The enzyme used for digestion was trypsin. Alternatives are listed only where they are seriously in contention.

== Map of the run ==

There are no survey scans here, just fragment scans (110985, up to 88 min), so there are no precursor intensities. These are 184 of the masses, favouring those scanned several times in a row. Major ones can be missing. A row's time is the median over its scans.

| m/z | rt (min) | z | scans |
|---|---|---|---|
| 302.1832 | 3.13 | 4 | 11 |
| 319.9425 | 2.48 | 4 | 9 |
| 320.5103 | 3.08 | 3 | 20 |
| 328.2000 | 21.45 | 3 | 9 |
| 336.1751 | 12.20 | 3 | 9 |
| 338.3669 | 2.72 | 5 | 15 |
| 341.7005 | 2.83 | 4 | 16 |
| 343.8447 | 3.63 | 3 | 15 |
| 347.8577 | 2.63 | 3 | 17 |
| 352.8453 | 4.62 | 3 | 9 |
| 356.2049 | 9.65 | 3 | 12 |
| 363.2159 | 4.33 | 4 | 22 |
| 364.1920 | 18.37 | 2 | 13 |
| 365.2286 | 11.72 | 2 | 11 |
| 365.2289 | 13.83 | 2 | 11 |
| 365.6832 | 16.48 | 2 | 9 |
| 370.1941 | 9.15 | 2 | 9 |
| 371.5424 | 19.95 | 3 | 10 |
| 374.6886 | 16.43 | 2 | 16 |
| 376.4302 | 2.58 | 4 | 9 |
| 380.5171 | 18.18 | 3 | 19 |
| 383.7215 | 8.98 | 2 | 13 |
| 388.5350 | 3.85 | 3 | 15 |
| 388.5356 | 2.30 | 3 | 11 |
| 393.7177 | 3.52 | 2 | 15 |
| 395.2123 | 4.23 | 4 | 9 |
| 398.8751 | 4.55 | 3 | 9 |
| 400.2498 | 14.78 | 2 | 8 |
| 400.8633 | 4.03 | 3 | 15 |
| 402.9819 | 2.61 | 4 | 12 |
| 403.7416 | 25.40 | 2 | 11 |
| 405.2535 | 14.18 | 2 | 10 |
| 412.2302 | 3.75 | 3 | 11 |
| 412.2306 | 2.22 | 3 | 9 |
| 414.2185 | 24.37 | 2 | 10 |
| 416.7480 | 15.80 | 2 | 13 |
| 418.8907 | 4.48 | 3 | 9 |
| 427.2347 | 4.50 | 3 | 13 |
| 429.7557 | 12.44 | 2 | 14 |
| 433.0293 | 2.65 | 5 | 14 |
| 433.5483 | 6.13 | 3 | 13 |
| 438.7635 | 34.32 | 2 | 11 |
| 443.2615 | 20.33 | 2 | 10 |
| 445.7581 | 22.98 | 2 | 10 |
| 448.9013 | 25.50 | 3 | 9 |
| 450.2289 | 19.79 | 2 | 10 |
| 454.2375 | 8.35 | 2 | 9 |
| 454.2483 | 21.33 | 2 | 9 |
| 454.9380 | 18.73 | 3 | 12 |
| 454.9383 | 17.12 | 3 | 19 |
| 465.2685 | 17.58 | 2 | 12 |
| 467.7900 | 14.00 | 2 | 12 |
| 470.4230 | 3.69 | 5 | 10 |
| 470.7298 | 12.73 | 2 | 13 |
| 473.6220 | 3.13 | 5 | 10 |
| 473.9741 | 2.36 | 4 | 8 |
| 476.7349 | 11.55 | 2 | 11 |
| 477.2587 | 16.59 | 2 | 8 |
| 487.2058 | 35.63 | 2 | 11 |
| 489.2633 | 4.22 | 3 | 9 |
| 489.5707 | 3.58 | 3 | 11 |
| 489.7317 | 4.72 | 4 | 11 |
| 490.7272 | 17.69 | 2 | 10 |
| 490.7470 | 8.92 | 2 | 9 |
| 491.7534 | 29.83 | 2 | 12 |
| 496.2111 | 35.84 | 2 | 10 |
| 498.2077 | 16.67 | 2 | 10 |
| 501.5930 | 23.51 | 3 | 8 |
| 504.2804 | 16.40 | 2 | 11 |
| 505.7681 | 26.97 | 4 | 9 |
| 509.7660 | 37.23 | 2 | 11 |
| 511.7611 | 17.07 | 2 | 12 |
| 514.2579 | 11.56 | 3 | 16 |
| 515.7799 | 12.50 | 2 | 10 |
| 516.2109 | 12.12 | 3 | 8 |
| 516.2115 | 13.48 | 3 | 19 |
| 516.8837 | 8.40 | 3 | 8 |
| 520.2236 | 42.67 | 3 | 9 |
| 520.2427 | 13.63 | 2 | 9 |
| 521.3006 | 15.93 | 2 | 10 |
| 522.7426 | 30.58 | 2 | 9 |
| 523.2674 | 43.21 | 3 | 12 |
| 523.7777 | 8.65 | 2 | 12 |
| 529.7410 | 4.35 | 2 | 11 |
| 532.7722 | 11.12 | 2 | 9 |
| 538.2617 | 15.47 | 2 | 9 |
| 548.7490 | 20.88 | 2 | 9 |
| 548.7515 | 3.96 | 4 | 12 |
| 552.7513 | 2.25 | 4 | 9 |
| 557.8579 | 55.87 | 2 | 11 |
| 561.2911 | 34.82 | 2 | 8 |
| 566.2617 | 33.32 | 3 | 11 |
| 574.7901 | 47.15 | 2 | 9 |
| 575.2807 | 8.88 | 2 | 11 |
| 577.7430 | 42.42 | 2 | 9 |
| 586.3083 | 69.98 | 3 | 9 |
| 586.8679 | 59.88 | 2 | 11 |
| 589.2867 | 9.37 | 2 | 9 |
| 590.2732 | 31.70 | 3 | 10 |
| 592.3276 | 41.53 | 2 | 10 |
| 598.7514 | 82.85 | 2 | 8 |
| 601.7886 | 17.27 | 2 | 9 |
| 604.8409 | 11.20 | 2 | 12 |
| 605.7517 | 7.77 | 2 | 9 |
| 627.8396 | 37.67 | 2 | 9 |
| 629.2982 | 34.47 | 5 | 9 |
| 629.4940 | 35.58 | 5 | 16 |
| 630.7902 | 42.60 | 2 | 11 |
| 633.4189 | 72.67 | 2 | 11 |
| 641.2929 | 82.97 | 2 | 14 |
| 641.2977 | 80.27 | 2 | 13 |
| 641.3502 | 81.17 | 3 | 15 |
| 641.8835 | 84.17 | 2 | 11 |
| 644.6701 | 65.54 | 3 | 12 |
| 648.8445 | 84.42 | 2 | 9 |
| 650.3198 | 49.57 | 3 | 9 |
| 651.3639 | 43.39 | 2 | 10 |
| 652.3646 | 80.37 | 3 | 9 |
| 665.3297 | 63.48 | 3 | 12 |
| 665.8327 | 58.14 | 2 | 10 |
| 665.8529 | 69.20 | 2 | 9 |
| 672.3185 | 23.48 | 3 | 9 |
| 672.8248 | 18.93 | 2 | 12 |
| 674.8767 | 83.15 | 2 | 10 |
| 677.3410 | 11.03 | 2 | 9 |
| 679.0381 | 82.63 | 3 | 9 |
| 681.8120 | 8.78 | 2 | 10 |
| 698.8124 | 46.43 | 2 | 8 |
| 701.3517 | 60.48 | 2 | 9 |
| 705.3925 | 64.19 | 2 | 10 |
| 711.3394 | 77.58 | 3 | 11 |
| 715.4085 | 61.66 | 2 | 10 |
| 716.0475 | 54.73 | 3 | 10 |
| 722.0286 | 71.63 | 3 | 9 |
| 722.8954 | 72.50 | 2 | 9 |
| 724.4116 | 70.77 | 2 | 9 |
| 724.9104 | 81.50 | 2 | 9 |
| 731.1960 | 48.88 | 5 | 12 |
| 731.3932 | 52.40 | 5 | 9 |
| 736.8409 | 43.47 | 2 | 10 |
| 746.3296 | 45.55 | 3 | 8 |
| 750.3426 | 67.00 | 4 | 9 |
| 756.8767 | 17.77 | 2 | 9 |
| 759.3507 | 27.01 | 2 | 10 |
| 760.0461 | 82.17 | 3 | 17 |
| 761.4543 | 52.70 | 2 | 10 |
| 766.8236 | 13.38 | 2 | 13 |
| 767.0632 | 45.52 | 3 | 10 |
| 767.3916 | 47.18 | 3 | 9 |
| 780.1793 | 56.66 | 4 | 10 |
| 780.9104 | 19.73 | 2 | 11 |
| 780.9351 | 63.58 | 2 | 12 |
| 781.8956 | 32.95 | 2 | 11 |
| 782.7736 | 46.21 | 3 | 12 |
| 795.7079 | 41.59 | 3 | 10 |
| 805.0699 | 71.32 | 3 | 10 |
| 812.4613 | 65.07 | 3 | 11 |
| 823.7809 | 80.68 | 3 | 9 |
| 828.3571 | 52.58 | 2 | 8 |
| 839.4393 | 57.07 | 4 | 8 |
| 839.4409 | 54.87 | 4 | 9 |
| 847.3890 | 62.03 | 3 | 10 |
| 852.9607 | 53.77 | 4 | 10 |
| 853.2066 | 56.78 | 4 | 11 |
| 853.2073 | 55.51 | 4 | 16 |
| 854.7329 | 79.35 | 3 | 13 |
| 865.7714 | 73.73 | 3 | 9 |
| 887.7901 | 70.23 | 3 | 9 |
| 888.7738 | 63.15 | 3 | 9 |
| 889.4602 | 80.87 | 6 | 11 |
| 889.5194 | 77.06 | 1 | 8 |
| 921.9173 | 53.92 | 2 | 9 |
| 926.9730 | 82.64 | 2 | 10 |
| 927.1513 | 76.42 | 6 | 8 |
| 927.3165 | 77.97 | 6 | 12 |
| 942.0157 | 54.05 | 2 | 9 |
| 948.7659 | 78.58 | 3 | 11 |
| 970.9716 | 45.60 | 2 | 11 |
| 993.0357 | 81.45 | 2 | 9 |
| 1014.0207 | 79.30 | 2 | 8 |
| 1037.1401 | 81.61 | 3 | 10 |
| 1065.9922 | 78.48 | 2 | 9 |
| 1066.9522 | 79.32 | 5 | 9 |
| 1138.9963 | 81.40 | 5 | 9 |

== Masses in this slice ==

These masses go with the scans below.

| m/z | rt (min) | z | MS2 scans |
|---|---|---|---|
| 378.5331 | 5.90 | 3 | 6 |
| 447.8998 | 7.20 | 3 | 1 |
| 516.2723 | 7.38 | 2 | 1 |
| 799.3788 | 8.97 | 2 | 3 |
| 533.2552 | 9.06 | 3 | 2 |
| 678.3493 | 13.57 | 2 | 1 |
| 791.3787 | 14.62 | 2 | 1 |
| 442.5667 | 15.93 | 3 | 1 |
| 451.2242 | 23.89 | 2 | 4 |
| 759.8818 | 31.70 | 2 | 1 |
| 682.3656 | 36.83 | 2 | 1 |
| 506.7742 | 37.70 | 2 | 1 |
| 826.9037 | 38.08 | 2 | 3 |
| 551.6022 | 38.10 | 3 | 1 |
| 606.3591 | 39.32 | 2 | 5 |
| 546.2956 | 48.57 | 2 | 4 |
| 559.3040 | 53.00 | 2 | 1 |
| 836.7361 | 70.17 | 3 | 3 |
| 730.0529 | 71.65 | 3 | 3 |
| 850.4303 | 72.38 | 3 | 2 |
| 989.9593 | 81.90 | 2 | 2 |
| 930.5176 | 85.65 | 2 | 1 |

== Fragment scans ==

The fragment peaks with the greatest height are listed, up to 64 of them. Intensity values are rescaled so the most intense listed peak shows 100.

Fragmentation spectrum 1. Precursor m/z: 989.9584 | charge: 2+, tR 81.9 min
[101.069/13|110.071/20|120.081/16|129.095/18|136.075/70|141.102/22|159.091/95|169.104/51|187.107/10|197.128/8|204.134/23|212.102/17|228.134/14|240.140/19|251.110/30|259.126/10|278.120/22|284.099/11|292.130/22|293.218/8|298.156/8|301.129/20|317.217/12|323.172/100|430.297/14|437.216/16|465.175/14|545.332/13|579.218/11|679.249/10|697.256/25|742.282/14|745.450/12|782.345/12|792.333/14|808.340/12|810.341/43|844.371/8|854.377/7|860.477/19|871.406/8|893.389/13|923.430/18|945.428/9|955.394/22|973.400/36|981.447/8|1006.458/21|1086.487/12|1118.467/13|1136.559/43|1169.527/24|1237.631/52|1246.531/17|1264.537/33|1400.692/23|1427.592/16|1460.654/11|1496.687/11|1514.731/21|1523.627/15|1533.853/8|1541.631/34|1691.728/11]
Plausible peptides: {"DYWNYTFEDSLDLLGK": 0.99}
Peak assignments: imm(F) = 120.081, imm(Y) = 136.075, imm(W) = 159.091, y2-NH3 = 187.107, y2 = 204.134, y3 = 317.217, y4 = 430.297, b3 = 465.175, y5 = 545.332, b4 = 579.218, b5 = 742.282, y7 = 745.450, y8 = 860.477, y15-H2O++ = 923.430, prec-NH3++ = 981.447, y11 = 1237.631, y12 = 1400.692, y13 = 1514.731

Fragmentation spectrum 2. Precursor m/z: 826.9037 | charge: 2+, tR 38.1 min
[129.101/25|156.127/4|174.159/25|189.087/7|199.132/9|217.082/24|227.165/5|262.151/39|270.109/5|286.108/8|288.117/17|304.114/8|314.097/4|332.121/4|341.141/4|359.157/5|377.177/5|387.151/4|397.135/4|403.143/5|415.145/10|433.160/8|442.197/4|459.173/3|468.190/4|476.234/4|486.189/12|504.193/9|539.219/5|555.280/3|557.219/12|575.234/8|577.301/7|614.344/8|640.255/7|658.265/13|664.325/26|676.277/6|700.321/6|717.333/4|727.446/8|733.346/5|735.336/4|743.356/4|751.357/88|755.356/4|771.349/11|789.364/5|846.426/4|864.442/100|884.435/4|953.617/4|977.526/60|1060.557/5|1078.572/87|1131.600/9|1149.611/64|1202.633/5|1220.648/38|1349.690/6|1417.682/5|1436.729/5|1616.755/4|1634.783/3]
Plausible peptides: {"TDSEAATLLSSTVDSR": 0.99}
Peak assignments: a2 = 189.087, b2 = 217.082, y2 = 262.151, int. SEA-H2O = 270.109, int. SEA = 288.117, b3 = 304.114, int. SEAA = 359.157, y3 = 377.177, int. DSEA = 403.143, b4-H2O = 415.145, b4 = 433.160, b5 = 504.193, b6-H2O = 557.219, b6 = 575.234, b7-H2O = 658.265, y6 = 664.325, b7 = 676.277, y7-H2O = 733.346, y7 = 751.357, b8-H2O = 771.349, b8 = 789.364, y8-H2O = 846.426, y8 = 864.442, b9-H2O = 884.435, y9 = 977.526, y10-H2O = 1060.557, y10 = 1078.572, y11-H2O = 1131.600, y11 = 1149.611, y12-H2O = 1202.633, y12 = 1220.648, y13 = 1349.690, y14 = 1436.729

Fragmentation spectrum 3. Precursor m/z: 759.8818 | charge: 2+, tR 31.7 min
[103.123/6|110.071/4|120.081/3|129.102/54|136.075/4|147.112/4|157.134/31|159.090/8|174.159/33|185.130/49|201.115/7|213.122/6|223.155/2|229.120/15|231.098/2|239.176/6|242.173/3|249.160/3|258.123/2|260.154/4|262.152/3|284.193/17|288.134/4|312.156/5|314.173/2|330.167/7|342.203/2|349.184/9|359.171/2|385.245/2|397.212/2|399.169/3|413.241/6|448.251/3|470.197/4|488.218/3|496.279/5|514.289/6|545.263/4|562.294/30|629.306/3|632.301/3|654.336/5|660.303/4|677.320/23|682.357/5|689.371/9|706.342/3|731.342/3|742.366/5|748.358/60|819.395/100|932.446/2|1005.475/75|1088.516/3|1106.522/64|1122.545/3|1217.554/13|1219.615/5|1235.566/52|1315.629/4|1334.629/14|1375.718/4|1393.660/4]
Plausible peptides: {"ALVETWAADNVSSR": 0.99}
Peak assignments: a2 = 157.134, imm(W) = 159.090, b2 = 185.130, int. VE = 229.120, int. ET = 231.098, int. WA = 258.123, y2 = 262.152, b3 = 284.193, int. TW = 288.134, int. VET-H2O = 312.156, int. VET = 330.167, int. LVE = 342.203, y3 = 349.184, int. TWA = 359.171, a4 = 385.245, b4 = 413.241, y4 = 448.251, b5-H2O = 496.279, b5 = 514.289, y5-NH3 = 545.263, y5 = 562.294, y6 = 677.320, b6-H2O = 682.357, y7 = 748.358, y8 = 819.395, y9 = 1005.475, y10-H2O = 1088.516, y10 = 1106.522, y11-H2O = 1217.554, y11 = 1235.566, y12 = 1334.629

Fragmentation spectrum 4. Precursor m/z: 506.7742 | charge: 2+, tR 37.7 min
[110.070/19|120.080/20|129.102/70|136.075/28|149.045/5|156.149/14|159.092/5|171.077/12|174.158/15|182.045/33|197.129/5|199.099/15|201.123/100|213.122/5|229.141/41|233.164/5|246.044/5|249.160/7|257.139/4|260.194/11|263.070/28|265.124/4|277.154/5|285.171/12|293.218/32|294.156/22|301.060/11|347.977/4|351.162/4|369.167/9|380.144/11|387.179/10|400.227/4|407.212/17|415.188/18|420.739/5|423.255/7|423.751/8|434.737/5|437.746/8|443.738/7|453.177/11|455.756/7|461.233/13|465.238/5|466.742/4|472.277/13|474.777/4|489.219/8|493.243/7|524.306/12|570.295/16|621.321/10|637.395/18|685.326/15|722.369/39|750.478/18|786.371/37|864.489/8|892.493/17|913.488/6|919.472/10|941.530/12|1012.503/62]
Plausible peptides: {"DM[Oxidation]ILTYIK": 0.45, "DM[Oxidation]LLTYIK": 0.45}
The sequence fits with Ile and with Leu.
Peak assignments, assuming the first: y1-H2O = 129.102, imm(Y) = 136.075, y2 = 260.194, b2 = 263.070, y3 = 423.255, prec-CH4SO++ = 474.777, y4 = 524.306, y5 = 637.395, y6 = 750.478

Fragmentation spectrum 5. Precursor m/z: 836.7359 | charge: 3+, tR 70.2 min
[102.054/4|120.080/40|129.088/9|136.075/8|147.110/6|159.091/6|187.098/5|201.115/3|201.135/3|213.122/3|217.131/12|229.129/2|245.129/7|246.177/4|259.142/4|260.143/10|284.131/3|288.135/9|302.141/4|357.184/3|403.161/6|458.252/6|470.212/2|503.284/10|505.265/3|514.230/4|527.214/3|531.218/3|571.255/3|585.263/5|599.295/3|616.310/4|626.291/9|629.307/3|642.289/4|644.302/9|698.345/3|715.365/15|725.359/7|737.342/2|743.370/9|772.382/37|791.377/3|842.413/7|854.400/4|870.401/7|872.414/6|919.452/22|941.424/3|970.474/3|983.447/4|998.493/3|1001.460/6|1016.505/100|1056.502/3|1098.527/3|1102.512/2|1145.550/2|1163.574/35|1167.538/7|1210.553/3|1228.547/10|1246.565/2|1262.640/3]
Plausible peptides: {"TWDAGLVEETGSVFPFGPDGAEVK": 0.99}
Peak assignments: imm(E) = 102.054, imm(F) = 120.080, imm(W) = 159.091, int. FP = 245.129, y2 = 246.177, a2 = 260.143, b2 = 288.135, b3 = 403.161, y5 = 503.284, int. PFGPD = 514.230, b5 = 531.218, int. PFGPDG = 571.255, a6 = 616.310, b6-H2O = 626.291, b6 = 644.302, y7-NH3 = 698.345, y7 = 715.365, b7-H2O = 725.359, b7 = 743.370, y8 = 772.382, b8-H2O = 854.400, b8 = 872.414, y9 = 919.452, b9-H2O = 983.447, y10-H2O = 998.493, b9 = 1001.460, y10 = 1016.505, b10 = 1102.512, y11-H2O = 1145.550, y11 = 1163.574, b12-H2O = 1228.547, b12 = 1246.565, y12 = 1262.640

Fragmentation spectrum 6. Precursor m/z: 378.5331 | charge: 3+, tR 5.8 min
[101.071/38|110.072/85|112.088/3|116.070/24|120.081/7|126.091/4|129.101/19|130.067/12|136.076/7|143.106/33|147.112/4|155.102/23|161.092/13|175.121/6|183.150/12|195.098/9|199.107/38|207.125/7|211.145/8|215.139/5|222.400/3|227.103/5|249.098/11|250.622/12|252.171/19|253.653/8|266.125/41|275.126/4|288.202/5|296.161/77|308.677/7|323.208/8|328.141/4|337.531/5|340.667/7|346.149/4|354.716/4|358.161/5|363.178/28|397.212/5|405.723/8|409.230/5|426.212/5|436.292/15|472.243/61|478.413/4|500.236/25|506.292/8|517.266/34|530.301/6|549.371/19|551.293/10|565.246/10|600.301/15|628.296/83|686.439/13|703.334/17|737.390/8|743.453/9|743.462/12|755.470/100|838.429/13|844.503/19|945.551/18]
Plausible peptides: no peptide assigned

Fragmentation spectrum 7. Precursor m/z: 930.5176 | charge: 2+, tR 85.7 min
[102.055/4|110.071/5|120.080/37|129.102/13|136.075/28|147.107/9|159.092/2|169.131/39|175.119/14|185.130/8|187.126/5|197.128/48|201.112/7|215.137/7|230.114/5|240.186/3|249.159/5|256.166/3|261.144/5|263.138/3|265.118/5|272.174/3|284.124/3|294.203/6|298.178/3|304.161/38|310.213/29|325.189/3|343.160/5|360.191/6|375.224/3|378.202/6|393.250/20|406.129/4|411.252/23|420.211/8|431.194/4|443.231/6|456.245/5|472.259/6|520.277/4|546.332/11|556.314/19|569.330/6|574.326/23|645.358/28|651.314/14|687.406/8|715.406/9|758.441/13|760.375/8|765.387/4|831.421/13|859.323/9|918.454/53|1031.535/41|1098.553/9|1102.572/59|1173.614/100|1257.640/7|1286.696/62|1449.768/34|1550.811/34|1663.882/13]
Plausible peptides: {"PVLTYIAAISADLIDER": 0.90}
Peak assignments: imm(E) = 102.055, imm(Y) = 136.075, a2 = 169.131, y1 = 175.119, int. IA = 185.130, b2 = 197.128, int. LT = 215.137, int. IAA = 256.166, int. TY = 265.118, y2 = 304.161, b3 = 310.213, int. LTY-H2O = 360.191, int. LTY = 378.202, b4-H2O = 393.250, a5 = 546.332, b5-H2O = 556.314, b5 = 574.326, y5 = 645.358, b6 = 687.406, b7 = 758.441, y6 = 760.375, y7 = 831.421, y8 = 918.454, y9 = 1031.535, y10 = 1102.572, y11 = 1173.614, y12 = 1286.696, y13 = 1449.768, y14 = 1550.811, y15 = 1663.882

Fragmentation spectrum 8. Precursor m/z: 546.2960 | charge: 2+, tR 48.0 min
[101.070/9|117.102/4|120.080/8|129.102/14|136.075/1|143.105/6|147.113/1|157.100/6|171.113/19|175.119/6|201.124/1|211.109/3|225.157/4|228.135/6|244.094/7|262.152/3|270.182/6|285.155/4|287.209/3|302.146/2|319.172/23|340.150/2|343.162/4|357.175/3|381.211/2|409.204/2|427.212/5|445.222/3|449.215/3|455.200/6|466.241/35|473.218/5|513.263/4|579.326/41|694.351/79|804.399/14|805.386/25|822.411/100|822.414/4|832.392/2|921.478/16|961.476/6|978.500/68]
Plausible peptides: {"LGVQDLFGSR": 0.99}
Peak assignments: imm(Q) = 101.070, imm(F) = 120.080, b2 = 171.113, y1 = 175.119, int. VQ = 228.135, int. QD = 244.094, y2 = 262.152, b3 = 270.182, int. GVQ = 285.155, y3-NH3 = 302.146, y3 = 319.172, int. VQD = 343.162, int. QDL = 357.175, b4-NH3 = 381.211, y4-NH3 = 449.215, y4 = 466.241, b5 = 513.263, y5 = 579.326, y6 = 694.351, y7-H2O = 804.399, y7-NH3 = 805.386, y7 = 822.411, y8 = 921.478, y9-NH3 = 961.476, y9 = 978.500

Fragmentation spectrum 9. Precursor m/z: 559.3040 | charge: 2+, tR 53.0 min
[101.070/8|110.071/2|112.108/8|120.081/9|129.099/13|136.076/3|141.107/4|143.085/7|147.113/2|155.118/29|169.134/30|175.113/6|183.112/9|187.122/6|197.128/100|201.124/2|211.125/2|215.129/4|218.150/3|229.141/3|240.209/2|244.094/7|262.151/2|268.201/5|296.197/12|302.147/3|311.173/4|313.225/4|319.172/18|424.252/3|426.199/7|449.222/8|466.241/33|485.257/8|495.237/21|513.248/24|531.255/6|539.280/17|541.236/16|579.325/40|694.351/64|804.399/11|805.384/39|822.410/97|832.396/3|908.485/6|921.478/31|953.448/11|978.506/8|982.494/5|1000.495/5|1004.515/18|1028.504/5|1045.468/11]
Against scan 8, this peptide measures about 26.02 Da heavier. The peaks in common include that scan's y2, y3, y4, y5, y6, y7, y8 and y9. Shifted by that mass: scan 8's b2 to 197.128, b3 to 296.197, b5 to 539.280.
Plausible peptides: {"[Delta:H(2)C(2)]-LGVQDLFGSR": 0.85}
Peak assignments: imm(Q) = 101.070, imm(F) = 120.081, a2 = 169.134, b2 = 197.128, int. QD = 244.094, y2 = 262.151, a3 = 268.201, b3 = 296.197, y3-NH3 = 302.147, y3 = 319.172, b4 = 424.252, y4 = 466.241, b5 = 539.280, y5 = 579.325, y6 = 694.351, y7-H2O = 804.399, y7-NH3 = 805.384, y7 = 822.410, y8 = 921.478, y9 = 978.506

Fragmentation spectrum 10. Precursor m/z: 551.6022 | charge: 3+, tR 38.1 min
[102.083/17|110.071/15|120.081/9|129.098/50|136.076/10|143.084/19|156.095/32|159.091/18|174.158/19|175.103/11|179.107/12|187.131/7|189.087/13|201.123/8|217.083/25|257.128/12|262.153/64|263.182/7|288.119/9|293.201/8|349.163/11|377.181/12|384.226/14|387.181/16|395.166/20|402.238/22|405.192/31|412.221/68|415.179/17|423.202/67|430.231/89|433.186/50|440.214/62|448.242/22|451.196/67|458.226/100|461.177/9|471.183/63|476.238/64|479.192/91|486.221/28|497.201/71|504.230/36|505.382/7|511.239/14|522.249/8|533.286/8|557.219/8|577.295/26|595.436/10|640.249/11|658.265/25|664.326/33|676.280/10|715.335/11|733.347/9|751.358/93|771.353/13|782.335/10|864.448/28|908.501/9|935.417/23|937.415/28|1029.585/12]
Same neutral mass as scan 2, at another charge and at about the same time. Recurring here: scan 2's b2, b7, y2, y3, y6, y7 and y8.
Plausible peptides: {"TDSEAATLLSSTVDSR": 0.99}
Peak assignments: a2 = 189.087, b2 = 217.083, y2 = 262.153, int. SEA = 288.119, y3 = 377.181, b6-H2O = 557.219, y5 = 577.295, b7-H2O = 658.265, y6 = 664.326, b7 = 676.280, y7-H2O = 733.347, y7 = 751.358, b8-H2O = 771.353, y8 = 864.448

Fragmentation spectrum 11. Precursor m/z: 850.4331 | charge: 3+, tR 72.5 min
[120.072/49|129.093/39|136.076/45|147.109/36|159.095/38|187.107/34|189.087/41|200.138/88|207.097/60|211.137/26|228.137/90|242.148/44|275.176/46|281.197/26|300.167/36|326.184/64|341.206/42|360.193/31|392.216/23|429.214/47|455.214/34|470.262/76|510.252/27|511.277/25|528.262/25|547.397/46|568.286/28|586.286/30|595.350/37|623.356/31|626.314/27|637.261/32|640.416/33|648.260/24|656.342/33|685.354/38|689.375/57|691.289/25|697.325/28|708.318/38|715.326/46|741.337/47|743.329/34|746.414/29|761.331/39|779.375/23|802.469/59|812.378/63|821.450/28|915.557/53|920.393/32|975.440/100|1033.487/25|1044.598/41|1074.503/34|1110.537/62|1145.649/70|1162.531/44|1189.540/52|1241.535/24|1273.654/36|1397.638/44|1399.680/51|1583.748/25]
Plausible peptides: {"QLSSEYPDIELQ[Deamidated]TELLDNTVLK": 0.65, "QLSSEYPDIELQTELLDNTVLK at M+1": 0.20}
A deamidated peptide is hard to tell from a heavier isotope of the unmodified one.
Peak assignments, assuming the first: imm(Y) = 136.076, b2 = 242.148, int. PDIE = 455.214, y6 = 689.375, b6-NH3 = 691.289, b6 = 708.318, y7 = 802.469, y8 = 915.557, b8 = 920.393, b9 = 1033.487, y9 = 1044.598, y10 = 1145.649, b10 = 1162.531

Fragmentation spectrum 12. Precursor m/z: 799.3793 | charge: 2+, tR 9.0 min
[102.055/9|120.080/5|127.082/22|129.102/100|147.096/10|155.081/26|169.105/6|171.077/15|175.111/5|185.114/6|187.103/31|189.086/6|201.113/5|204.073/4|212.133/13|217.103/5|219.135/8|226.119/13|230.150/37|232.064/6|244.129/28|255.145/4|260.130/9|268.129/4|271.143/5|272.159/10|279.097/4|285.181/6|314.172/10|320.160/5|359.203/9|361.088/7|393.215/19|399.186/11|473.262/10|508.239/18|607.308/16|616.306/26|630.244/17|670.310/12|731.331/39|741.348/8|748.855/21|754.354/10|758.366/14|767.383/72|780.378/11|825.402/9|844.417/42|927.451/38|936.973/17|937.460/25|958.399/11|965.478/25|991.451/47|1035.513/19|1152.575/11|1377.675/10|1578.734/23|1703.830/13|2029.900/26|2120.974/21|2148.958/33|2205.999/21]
Plausible peptides: {"TKYDVM[Oxidation]IDEQSPR": 0.99}
Peak assignments: imm(E) = 102.055, b2 = 230.150, y2-NH3 = 255.145, y3 = 359.203, b3 = 393.215, b4 = 508.239, b5 = 607.308, y5 = 616.306, y6 = 731.331, y12++ = 748.855, prec-CH4SO++ = 767.383, y7 = 844.417, y8-CH4SO = 927.451, y8 = 991.451

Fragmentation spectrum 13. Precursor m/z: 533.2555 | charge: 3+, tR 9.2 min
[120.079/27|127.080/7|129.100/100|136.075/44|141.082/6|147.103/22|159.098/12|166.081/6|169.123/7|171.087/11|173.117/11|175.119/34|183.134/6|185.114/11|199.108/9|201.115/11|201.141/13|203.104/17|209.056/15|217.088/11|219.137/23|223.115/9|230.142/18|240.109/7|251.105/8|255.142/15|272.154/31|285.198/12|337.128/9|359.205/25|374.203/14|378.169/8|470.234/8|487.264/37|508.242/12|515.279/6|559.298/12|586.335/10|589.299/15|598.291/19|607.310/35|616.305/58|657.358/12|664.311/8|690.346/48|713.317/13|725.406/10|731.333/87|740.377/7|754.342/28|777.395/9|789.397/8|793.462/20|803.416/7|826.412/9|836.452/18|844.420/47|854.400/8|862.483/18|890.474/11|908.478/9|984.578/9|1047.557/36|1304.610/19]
The same neutral mass as scan 12, in a different charge state and at about the same time. Shared peaks include that scan's b4, b5, y3, y5, y6 and y7.
Plausible peptides: {"TKYDVM[Oxidation]IDEQSPR": 0.99}
Peak assignments: imm(Y) = 136.075, y1 = 175.119, y3 = 359.205, int. YDV = 378.169, y4-NH3 = 470.234, y4 = 487.264, b4 = 508.242, b5-H2O = 589.299, y5-H2O = 598.291, b5 = 607.310, y5 = 616.305, b6-CH4SO = 690.346, y6-H2O = 713.317, y6 = 731.333, b6 = 754.342, y7-H2O = 826.412, y7 = 844.420, y11-CH4SO = 1304.610

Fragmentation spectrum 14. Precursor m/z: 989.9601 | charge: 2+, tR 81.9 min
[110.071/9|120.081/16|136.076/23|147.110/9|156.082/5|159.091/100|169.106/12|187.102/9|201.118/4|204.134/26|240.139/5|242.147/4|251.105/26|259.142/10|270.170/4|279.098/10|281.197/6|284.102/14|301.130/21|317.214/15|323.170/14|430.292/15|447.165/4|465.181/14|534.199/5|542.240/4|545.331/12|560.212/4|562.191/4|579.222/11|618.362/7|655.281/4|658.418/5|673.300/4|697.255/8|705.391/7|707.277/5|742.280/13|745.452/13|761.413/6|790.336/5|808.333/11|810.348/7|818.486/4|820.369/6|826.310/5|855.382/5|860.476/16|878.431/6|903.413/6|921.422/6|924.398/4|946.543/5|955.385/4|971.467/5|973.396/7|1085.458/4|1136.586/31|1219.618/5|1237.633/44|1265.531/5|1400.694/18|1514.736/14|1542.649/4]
Same precursor as scan 1 and at about the same time. The peaks in common include scan 1's y2, y3, y5, y7, y8, y11, y12 and y13.
Plausible peptides: {"DYWNYTFEDSLDLLGK": 0.99}
Peak assignments: imm(F) = 120.081, imm(Y) = 136.076, imm(W) = 159.091, y2 = 204.134, a2 = 251.105, b2 = 279.098, int. WN = 301.130, y3 = 317.214, b3-H2O = 447.165, b3 = 465.181, y5 = 545.331, b4-NH3 = 562.191, b4 = 579.222, y6 = 658.418, b5 = 742.280, y7 = 745.452, b6-NH3 = 826.310, y8 = 860.476, y10 = 1136.586, y11-H2O = 1219.618, y11 = 1237.633, y12 = 1400.694, y13 = 1514.736

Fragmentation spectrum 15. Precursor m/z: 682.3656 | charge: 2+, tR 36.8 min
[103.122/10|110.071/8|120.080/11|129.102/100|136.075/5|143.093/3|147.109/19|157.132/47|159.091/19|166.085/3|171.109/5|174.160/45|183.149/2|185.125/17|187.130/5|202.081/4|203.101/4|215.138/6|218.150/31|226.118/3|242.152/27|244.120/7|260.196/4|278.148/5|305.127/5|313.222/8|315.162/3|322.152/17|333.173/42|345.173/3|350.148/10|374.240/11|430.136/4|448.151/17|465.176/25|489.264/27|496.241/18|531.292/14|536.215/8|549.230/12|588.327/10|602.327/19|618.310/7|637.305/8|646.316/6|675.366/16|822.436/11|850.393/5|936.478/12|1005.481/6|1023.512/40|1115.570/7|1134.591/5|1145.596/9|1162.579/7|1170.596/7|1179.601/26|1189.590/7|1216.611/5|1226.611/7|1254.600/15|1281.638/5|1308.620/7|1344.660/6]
Plausible peptides: {"AIGVSNFSVN[Deamidated]NIK": 0.95}
Peak assignments: imm(F) = 120.080, y1-H2O = 129.102, a2 = 157.132, b2 = 185.125, b3 = 242.152, y2 = 260.196, y3 = 374.240, y4 = 489.264, y6 = 675.366, y7 = 822.436, y8 = 936.478, y9 = 1023.512, y11-NH3 = 1162.579, y11 = 1179.601

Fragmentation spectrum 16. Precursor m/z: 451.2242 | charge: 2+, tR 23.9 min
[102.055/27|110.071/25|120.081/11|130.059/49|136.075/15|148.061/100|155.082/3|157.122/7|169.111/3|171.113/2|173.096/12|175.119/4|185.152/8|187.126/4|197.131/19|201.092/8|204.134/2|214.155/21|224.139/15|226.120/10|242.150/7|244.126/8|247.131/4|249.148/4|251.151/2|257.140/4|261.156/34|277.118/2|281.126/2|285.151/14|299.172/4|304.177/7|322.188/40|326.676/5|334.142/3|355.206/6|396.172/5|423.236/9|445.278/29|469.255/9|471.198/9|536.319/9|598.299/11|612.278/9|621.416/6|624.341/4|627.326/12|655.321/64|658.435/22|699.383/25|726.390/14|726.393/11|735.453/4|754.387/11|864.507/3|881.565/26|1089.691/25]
Plausible peptides: {"ALHFEGVE": 0.95}
Peak assignments: imm(E) = 102.055, imm(H) = 110.071, imm(F) = 120.081, y1 = 148.061, y2 = 247.131, b3-H2O = 304.177, b3 = 322.188, int. FEG = 334.142, b4 = 469.255, int. HFEG = 471.198, b5 = 598.299, a6 = 627.326, b6 = 655.321, a7 = 726.393, b7 = 754.387

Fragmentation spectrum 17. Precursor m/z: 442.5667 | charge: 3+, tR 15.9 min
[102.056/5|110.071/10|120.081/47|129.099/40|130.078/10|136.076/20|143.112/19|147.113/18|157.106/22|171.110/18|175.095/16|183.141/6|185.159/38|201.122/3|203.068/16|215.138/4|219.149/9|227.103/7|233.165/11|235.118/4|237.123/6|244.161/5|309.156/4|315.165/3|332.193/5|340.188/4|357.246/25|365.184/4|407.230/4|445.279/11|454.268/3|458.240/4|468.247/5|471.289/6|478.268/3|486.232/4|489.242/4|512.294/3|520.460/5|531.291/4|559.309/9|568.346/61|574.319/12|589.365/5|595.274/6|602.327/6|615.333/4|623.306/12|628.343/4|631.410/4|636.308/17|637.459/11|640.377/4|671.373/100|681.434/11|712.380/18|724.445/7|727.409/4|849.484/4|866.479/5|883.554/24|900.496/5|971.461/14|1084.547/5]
Plausible peptides: {"VAALGSDPHISMK": 0.90}
Peak assignments: imm(H) = 110.071, y1 = 147.113, b2 = 171.110, y3 = 365.184, y4 = 478.268, y9++ = 486.232, y5 = 615.333, y6 = 712.380, y9 = 971.461, y10 = 1084.547

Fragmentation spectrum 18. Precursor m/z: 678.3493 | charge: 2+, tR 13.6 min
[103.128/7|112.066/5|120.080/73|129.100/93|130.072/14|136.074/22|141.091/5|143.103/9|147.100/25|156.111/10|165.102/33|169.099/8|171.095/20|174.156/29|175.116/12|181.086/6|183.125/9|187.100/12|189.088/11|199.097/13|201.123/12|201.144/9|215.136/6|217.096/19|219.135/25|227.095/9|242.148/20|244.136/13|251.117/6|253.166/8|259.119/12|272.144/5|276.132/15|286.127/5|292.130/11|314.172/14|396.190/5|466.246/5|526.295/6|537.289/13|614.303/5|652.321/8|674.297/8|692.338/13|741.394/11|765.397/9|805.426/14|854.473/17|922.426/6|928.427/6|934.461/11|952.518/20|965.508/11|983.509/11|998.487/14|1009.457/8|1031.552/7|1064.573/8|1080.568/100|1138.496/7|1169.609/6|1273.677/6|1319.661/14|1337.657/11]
Plausible peptides: {"FQPELSQHLEK": 0.99}
Peak assignments: imm(F) = 120.080, b2 = 276.132, y4 = 526.295, int. PELSQH = 692.338, y6 = 741.394, y7 = 854.473, y8-H2O = 965.508, y8 = 983.509, b9 = 1080.568

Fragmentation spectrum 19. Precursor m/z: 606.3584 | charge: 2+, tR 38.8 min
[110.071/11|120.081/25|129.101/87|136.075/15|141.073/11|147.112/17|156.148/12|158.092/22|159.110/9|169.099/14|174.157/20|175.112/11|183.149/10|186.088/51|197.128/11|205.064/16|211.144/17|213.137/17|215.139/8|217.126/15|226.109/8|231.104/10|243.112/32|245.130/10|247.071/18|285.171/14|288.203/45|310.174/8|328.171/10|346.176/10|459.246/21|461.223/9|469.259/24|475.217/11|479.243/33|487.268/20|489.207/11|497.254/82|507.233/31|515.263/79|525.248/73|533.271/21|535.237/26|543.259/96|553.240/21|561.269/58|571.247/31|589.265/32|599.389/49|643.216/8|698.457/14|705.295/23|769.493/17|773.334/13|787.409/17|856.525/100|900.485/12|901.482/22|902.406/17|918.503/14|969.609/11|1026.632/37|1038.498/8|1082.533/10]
Plausible peptides: {"NAGISAVPITLR": 0.99}
Peak assignments: a2 = 158.092, b2 = 186.088, b3 = 243.112, y2 = 288.203, y5 = 599.389, y6 = 698.457, y7 = 769.493, y8 = 856.525, y9 = 969.609, y10 = 1026.632

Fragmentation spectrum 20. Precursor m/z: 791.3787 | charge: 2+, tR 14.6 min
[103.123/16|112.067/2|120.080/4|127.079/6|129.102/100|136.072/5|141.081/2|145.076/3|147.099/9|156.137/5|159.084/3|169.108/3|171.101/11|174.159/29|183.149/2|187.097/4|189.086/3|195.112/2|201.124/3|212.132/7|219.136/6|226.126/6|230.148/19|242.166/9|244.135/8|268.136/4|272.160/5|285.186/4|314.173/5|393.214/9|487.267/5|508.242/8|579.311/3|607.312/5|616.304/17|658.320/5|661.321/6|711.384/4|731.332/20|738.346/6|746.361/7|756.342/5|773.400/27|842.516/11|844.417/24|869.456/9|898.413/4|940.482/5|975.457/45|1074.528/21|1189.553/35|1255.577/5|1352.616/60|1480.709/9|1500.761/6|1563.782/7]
Relative to scan 12, this peptide measures about 16.00 Da lighter. The peaks in common include scan 12's b2, b3, b4, b5, y5, y6 and y7. Moved by the same mass: that scan's y8 to 975.457.
Plausible peptides: {"TKYDVMIDEQSPR": 0.99}
Peak assignments: b2 = 230.148, b3 = 393.214, y4 = 487.267, b4 = 508.242, a5 = 579.311, b5 = 607.312, y5 = 616.304, y6 = 731.332, b6 = 738.346, y7 = 844.417, y8 = 975.457, y9 = 1074.528, y10 = 1189.553, y11 = 1352.616, y12 = 1480.709

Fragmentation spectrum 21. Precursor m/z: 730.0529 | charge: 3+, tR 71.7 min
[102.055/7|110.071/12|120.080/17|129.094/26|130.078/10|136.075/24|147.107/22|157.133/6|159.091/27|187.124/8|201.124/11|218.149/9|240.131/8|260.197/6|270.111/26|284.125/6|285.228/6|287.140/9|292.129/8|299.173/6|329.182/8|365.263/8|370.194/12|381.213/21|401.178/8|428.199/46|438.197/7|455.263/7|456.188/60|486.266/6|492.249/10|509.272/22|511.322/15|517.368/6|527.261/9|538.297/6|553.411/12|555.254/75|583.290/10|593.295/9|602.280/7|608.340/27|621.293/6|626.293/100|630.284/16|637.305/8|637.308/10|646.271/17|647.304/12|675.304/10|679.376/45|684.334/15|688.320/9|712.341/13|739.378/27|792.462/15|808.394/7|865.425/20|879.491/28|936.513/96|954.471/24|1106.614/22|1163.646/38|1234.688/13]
Plausible peptides: {"[Delta:H(2)C(2)]-AGDWVAISGAAGGLGSLAVQYAK": 0.90}
Peak assignments: imm(Y) = 136.075, imm(W) = 159.091, y2-NH3 = 201.124, y2 = 218.149, b3 = 270.111, int. QY = 292.129, int. AVQ = 299.173, int. AISG = 329.182, y3 = 381.213, b4 = 456.188, y4-NH3 = 492.249, y4 = 509.272, a5 = 527.261, b5 = 555.254, y5 = 608.340, b6 = 626.293, y6 = 679.376, b7 = 739.378, y7 = 792.462, b8-H2O = 808.394, b9-H2O = 865.425, y8 = 879.491, y9 = 936.513, b10 = 954.471, y11 = 1106.614, y12 = 1163.646, y13 = 1234.688

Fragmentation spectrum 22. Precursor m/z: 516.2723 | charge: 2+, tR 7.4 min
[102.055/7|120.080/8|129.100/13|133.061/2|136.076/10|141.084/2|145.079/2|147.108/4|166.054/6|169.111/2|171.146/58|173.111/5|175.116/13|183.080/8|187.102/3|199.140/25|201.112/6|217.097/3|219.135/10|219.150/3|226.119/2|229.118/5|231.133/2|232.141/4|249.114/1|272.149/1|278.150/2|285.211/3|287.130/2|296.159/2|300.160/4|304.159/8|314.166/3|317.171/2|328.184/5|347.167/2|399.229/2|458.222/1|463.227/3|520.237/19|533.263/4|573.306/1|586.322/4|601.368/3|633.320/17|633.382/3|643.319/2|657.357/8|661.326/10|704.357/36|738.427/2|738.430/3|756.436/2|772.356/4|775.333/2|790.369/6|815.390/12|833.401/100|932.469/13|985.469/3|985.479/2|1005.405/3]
Plausible peptides: {"VVEALSEER": 0.99}
Peak assignments: imm(E) = 102.055, a2 = 171.146, y1 = 175.116, b2 = 199.140, int. VE = 229.118, y2-NH3 = 287.130, y2 = 304.159, b3 = 328.184, b4 = 399.229, y8-NH3++ = 458.222, y4 = 520.237, y5 = 633.320, y6 = 704.357, y7-H2O = 815.390, y7 = 833.401, y8 = 932.469

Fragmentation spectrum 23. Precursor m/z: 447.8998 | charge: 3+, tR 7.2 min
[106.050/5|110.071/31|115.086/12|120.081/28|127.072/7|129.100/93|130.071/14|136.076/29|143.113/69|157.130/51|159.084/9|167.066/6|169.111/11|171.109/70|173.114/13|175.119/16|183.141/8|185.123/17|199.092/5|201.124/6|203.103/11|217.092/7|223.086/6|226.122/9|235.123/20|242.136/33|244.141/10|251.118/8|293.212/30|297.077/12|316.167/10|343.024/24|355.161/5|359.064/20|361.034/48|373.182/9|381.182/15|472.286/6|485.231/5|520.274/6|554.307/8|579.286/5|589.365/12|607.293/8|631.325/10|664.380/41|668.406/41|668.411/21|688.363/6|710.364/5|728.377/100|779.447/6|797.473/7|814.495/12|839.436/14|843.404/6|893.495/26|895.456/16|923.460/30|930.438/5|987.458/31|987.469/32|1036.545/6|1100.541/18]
Relative to scan 17, the neutral mass is about 16.00 Da heavier. Shifted by that mass: that scan's y3 to 381.182, y5 to 631.325, y6 to 728.377, y9 to 987.458, y10 to 1100.541.
Plausible peptides: {"VAALGSDPHISM[Oxidation]K": 0.99}
Peak assignments: imm(H) = 110.071, y5++ = 316.167, y3 = 381.182, y9-H2O++ = 485.231, y5 = 631.325, y6-CH4SO = 664.380, y6-H2O = 710.364, y6 = 728.377, y7 = 843.404, y9-CH4SO = 923.460, y8 = 930.438, y9 = 987.458, y10-CH4SO = 1036.545, y10 = 1100.541

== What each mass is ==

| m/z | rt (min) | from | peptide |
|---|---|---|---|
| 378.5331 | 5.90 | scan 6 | unknown |
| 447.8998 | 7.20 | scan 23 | VAALGSDPHISM[Oxidation]K |
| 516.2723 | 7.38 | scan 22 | VVEALSEER |
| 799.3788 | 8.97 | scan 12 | TKYDVM[Oxidation]IDEQSPR |
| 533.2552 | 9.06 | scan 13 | TKYDVM[Oxidation]IDEQSPR |
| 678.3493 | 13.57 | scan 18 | FQPELSQHLEK |
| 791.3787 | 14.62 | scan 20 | TKYDVMIDEQSPR |
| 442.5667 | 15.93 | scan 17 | VAALGSDPHISMK |
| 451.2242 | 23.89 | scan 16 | ALHFEGVE |
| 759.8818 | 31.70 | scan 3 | ALVETWAADNVSSR |
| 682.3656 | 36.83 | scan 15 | AIGVSNFSVN[Deamidated]NIK |
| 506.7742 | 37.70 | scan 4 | DM[Oxidation]ILTYIK (I or L uncertain) |
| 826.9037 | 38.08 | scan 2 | TDSEAATLLSSTVDSR |
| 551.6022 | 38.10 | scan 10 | TDSEAATLLSSTVDSR |
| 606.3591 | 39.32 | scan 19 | NAGISAVPITLR |
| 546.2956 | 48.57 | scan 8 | LGVQDLFGSR |
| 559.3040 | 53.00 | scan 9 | [Delta:H(2)C(2)]-LGVQDLFGSR |
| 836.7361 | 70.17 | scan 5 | TWDAGLVEETGSVFPFGPDGAEVK |
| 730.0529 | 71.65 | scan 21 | [Delta:H(2)C(2)]-AGDWVAISGAAGGLGSLAVQYAK |
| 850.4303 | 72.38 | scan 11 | QLSSEYPDIELQ[Deamidated]TELLDNTVLK (uncertain) |
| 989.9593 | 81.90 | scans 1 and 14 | DYWNYTFEDSLDLLGK |
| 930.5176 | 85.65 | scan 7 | PVLTYIAAISADLIDER |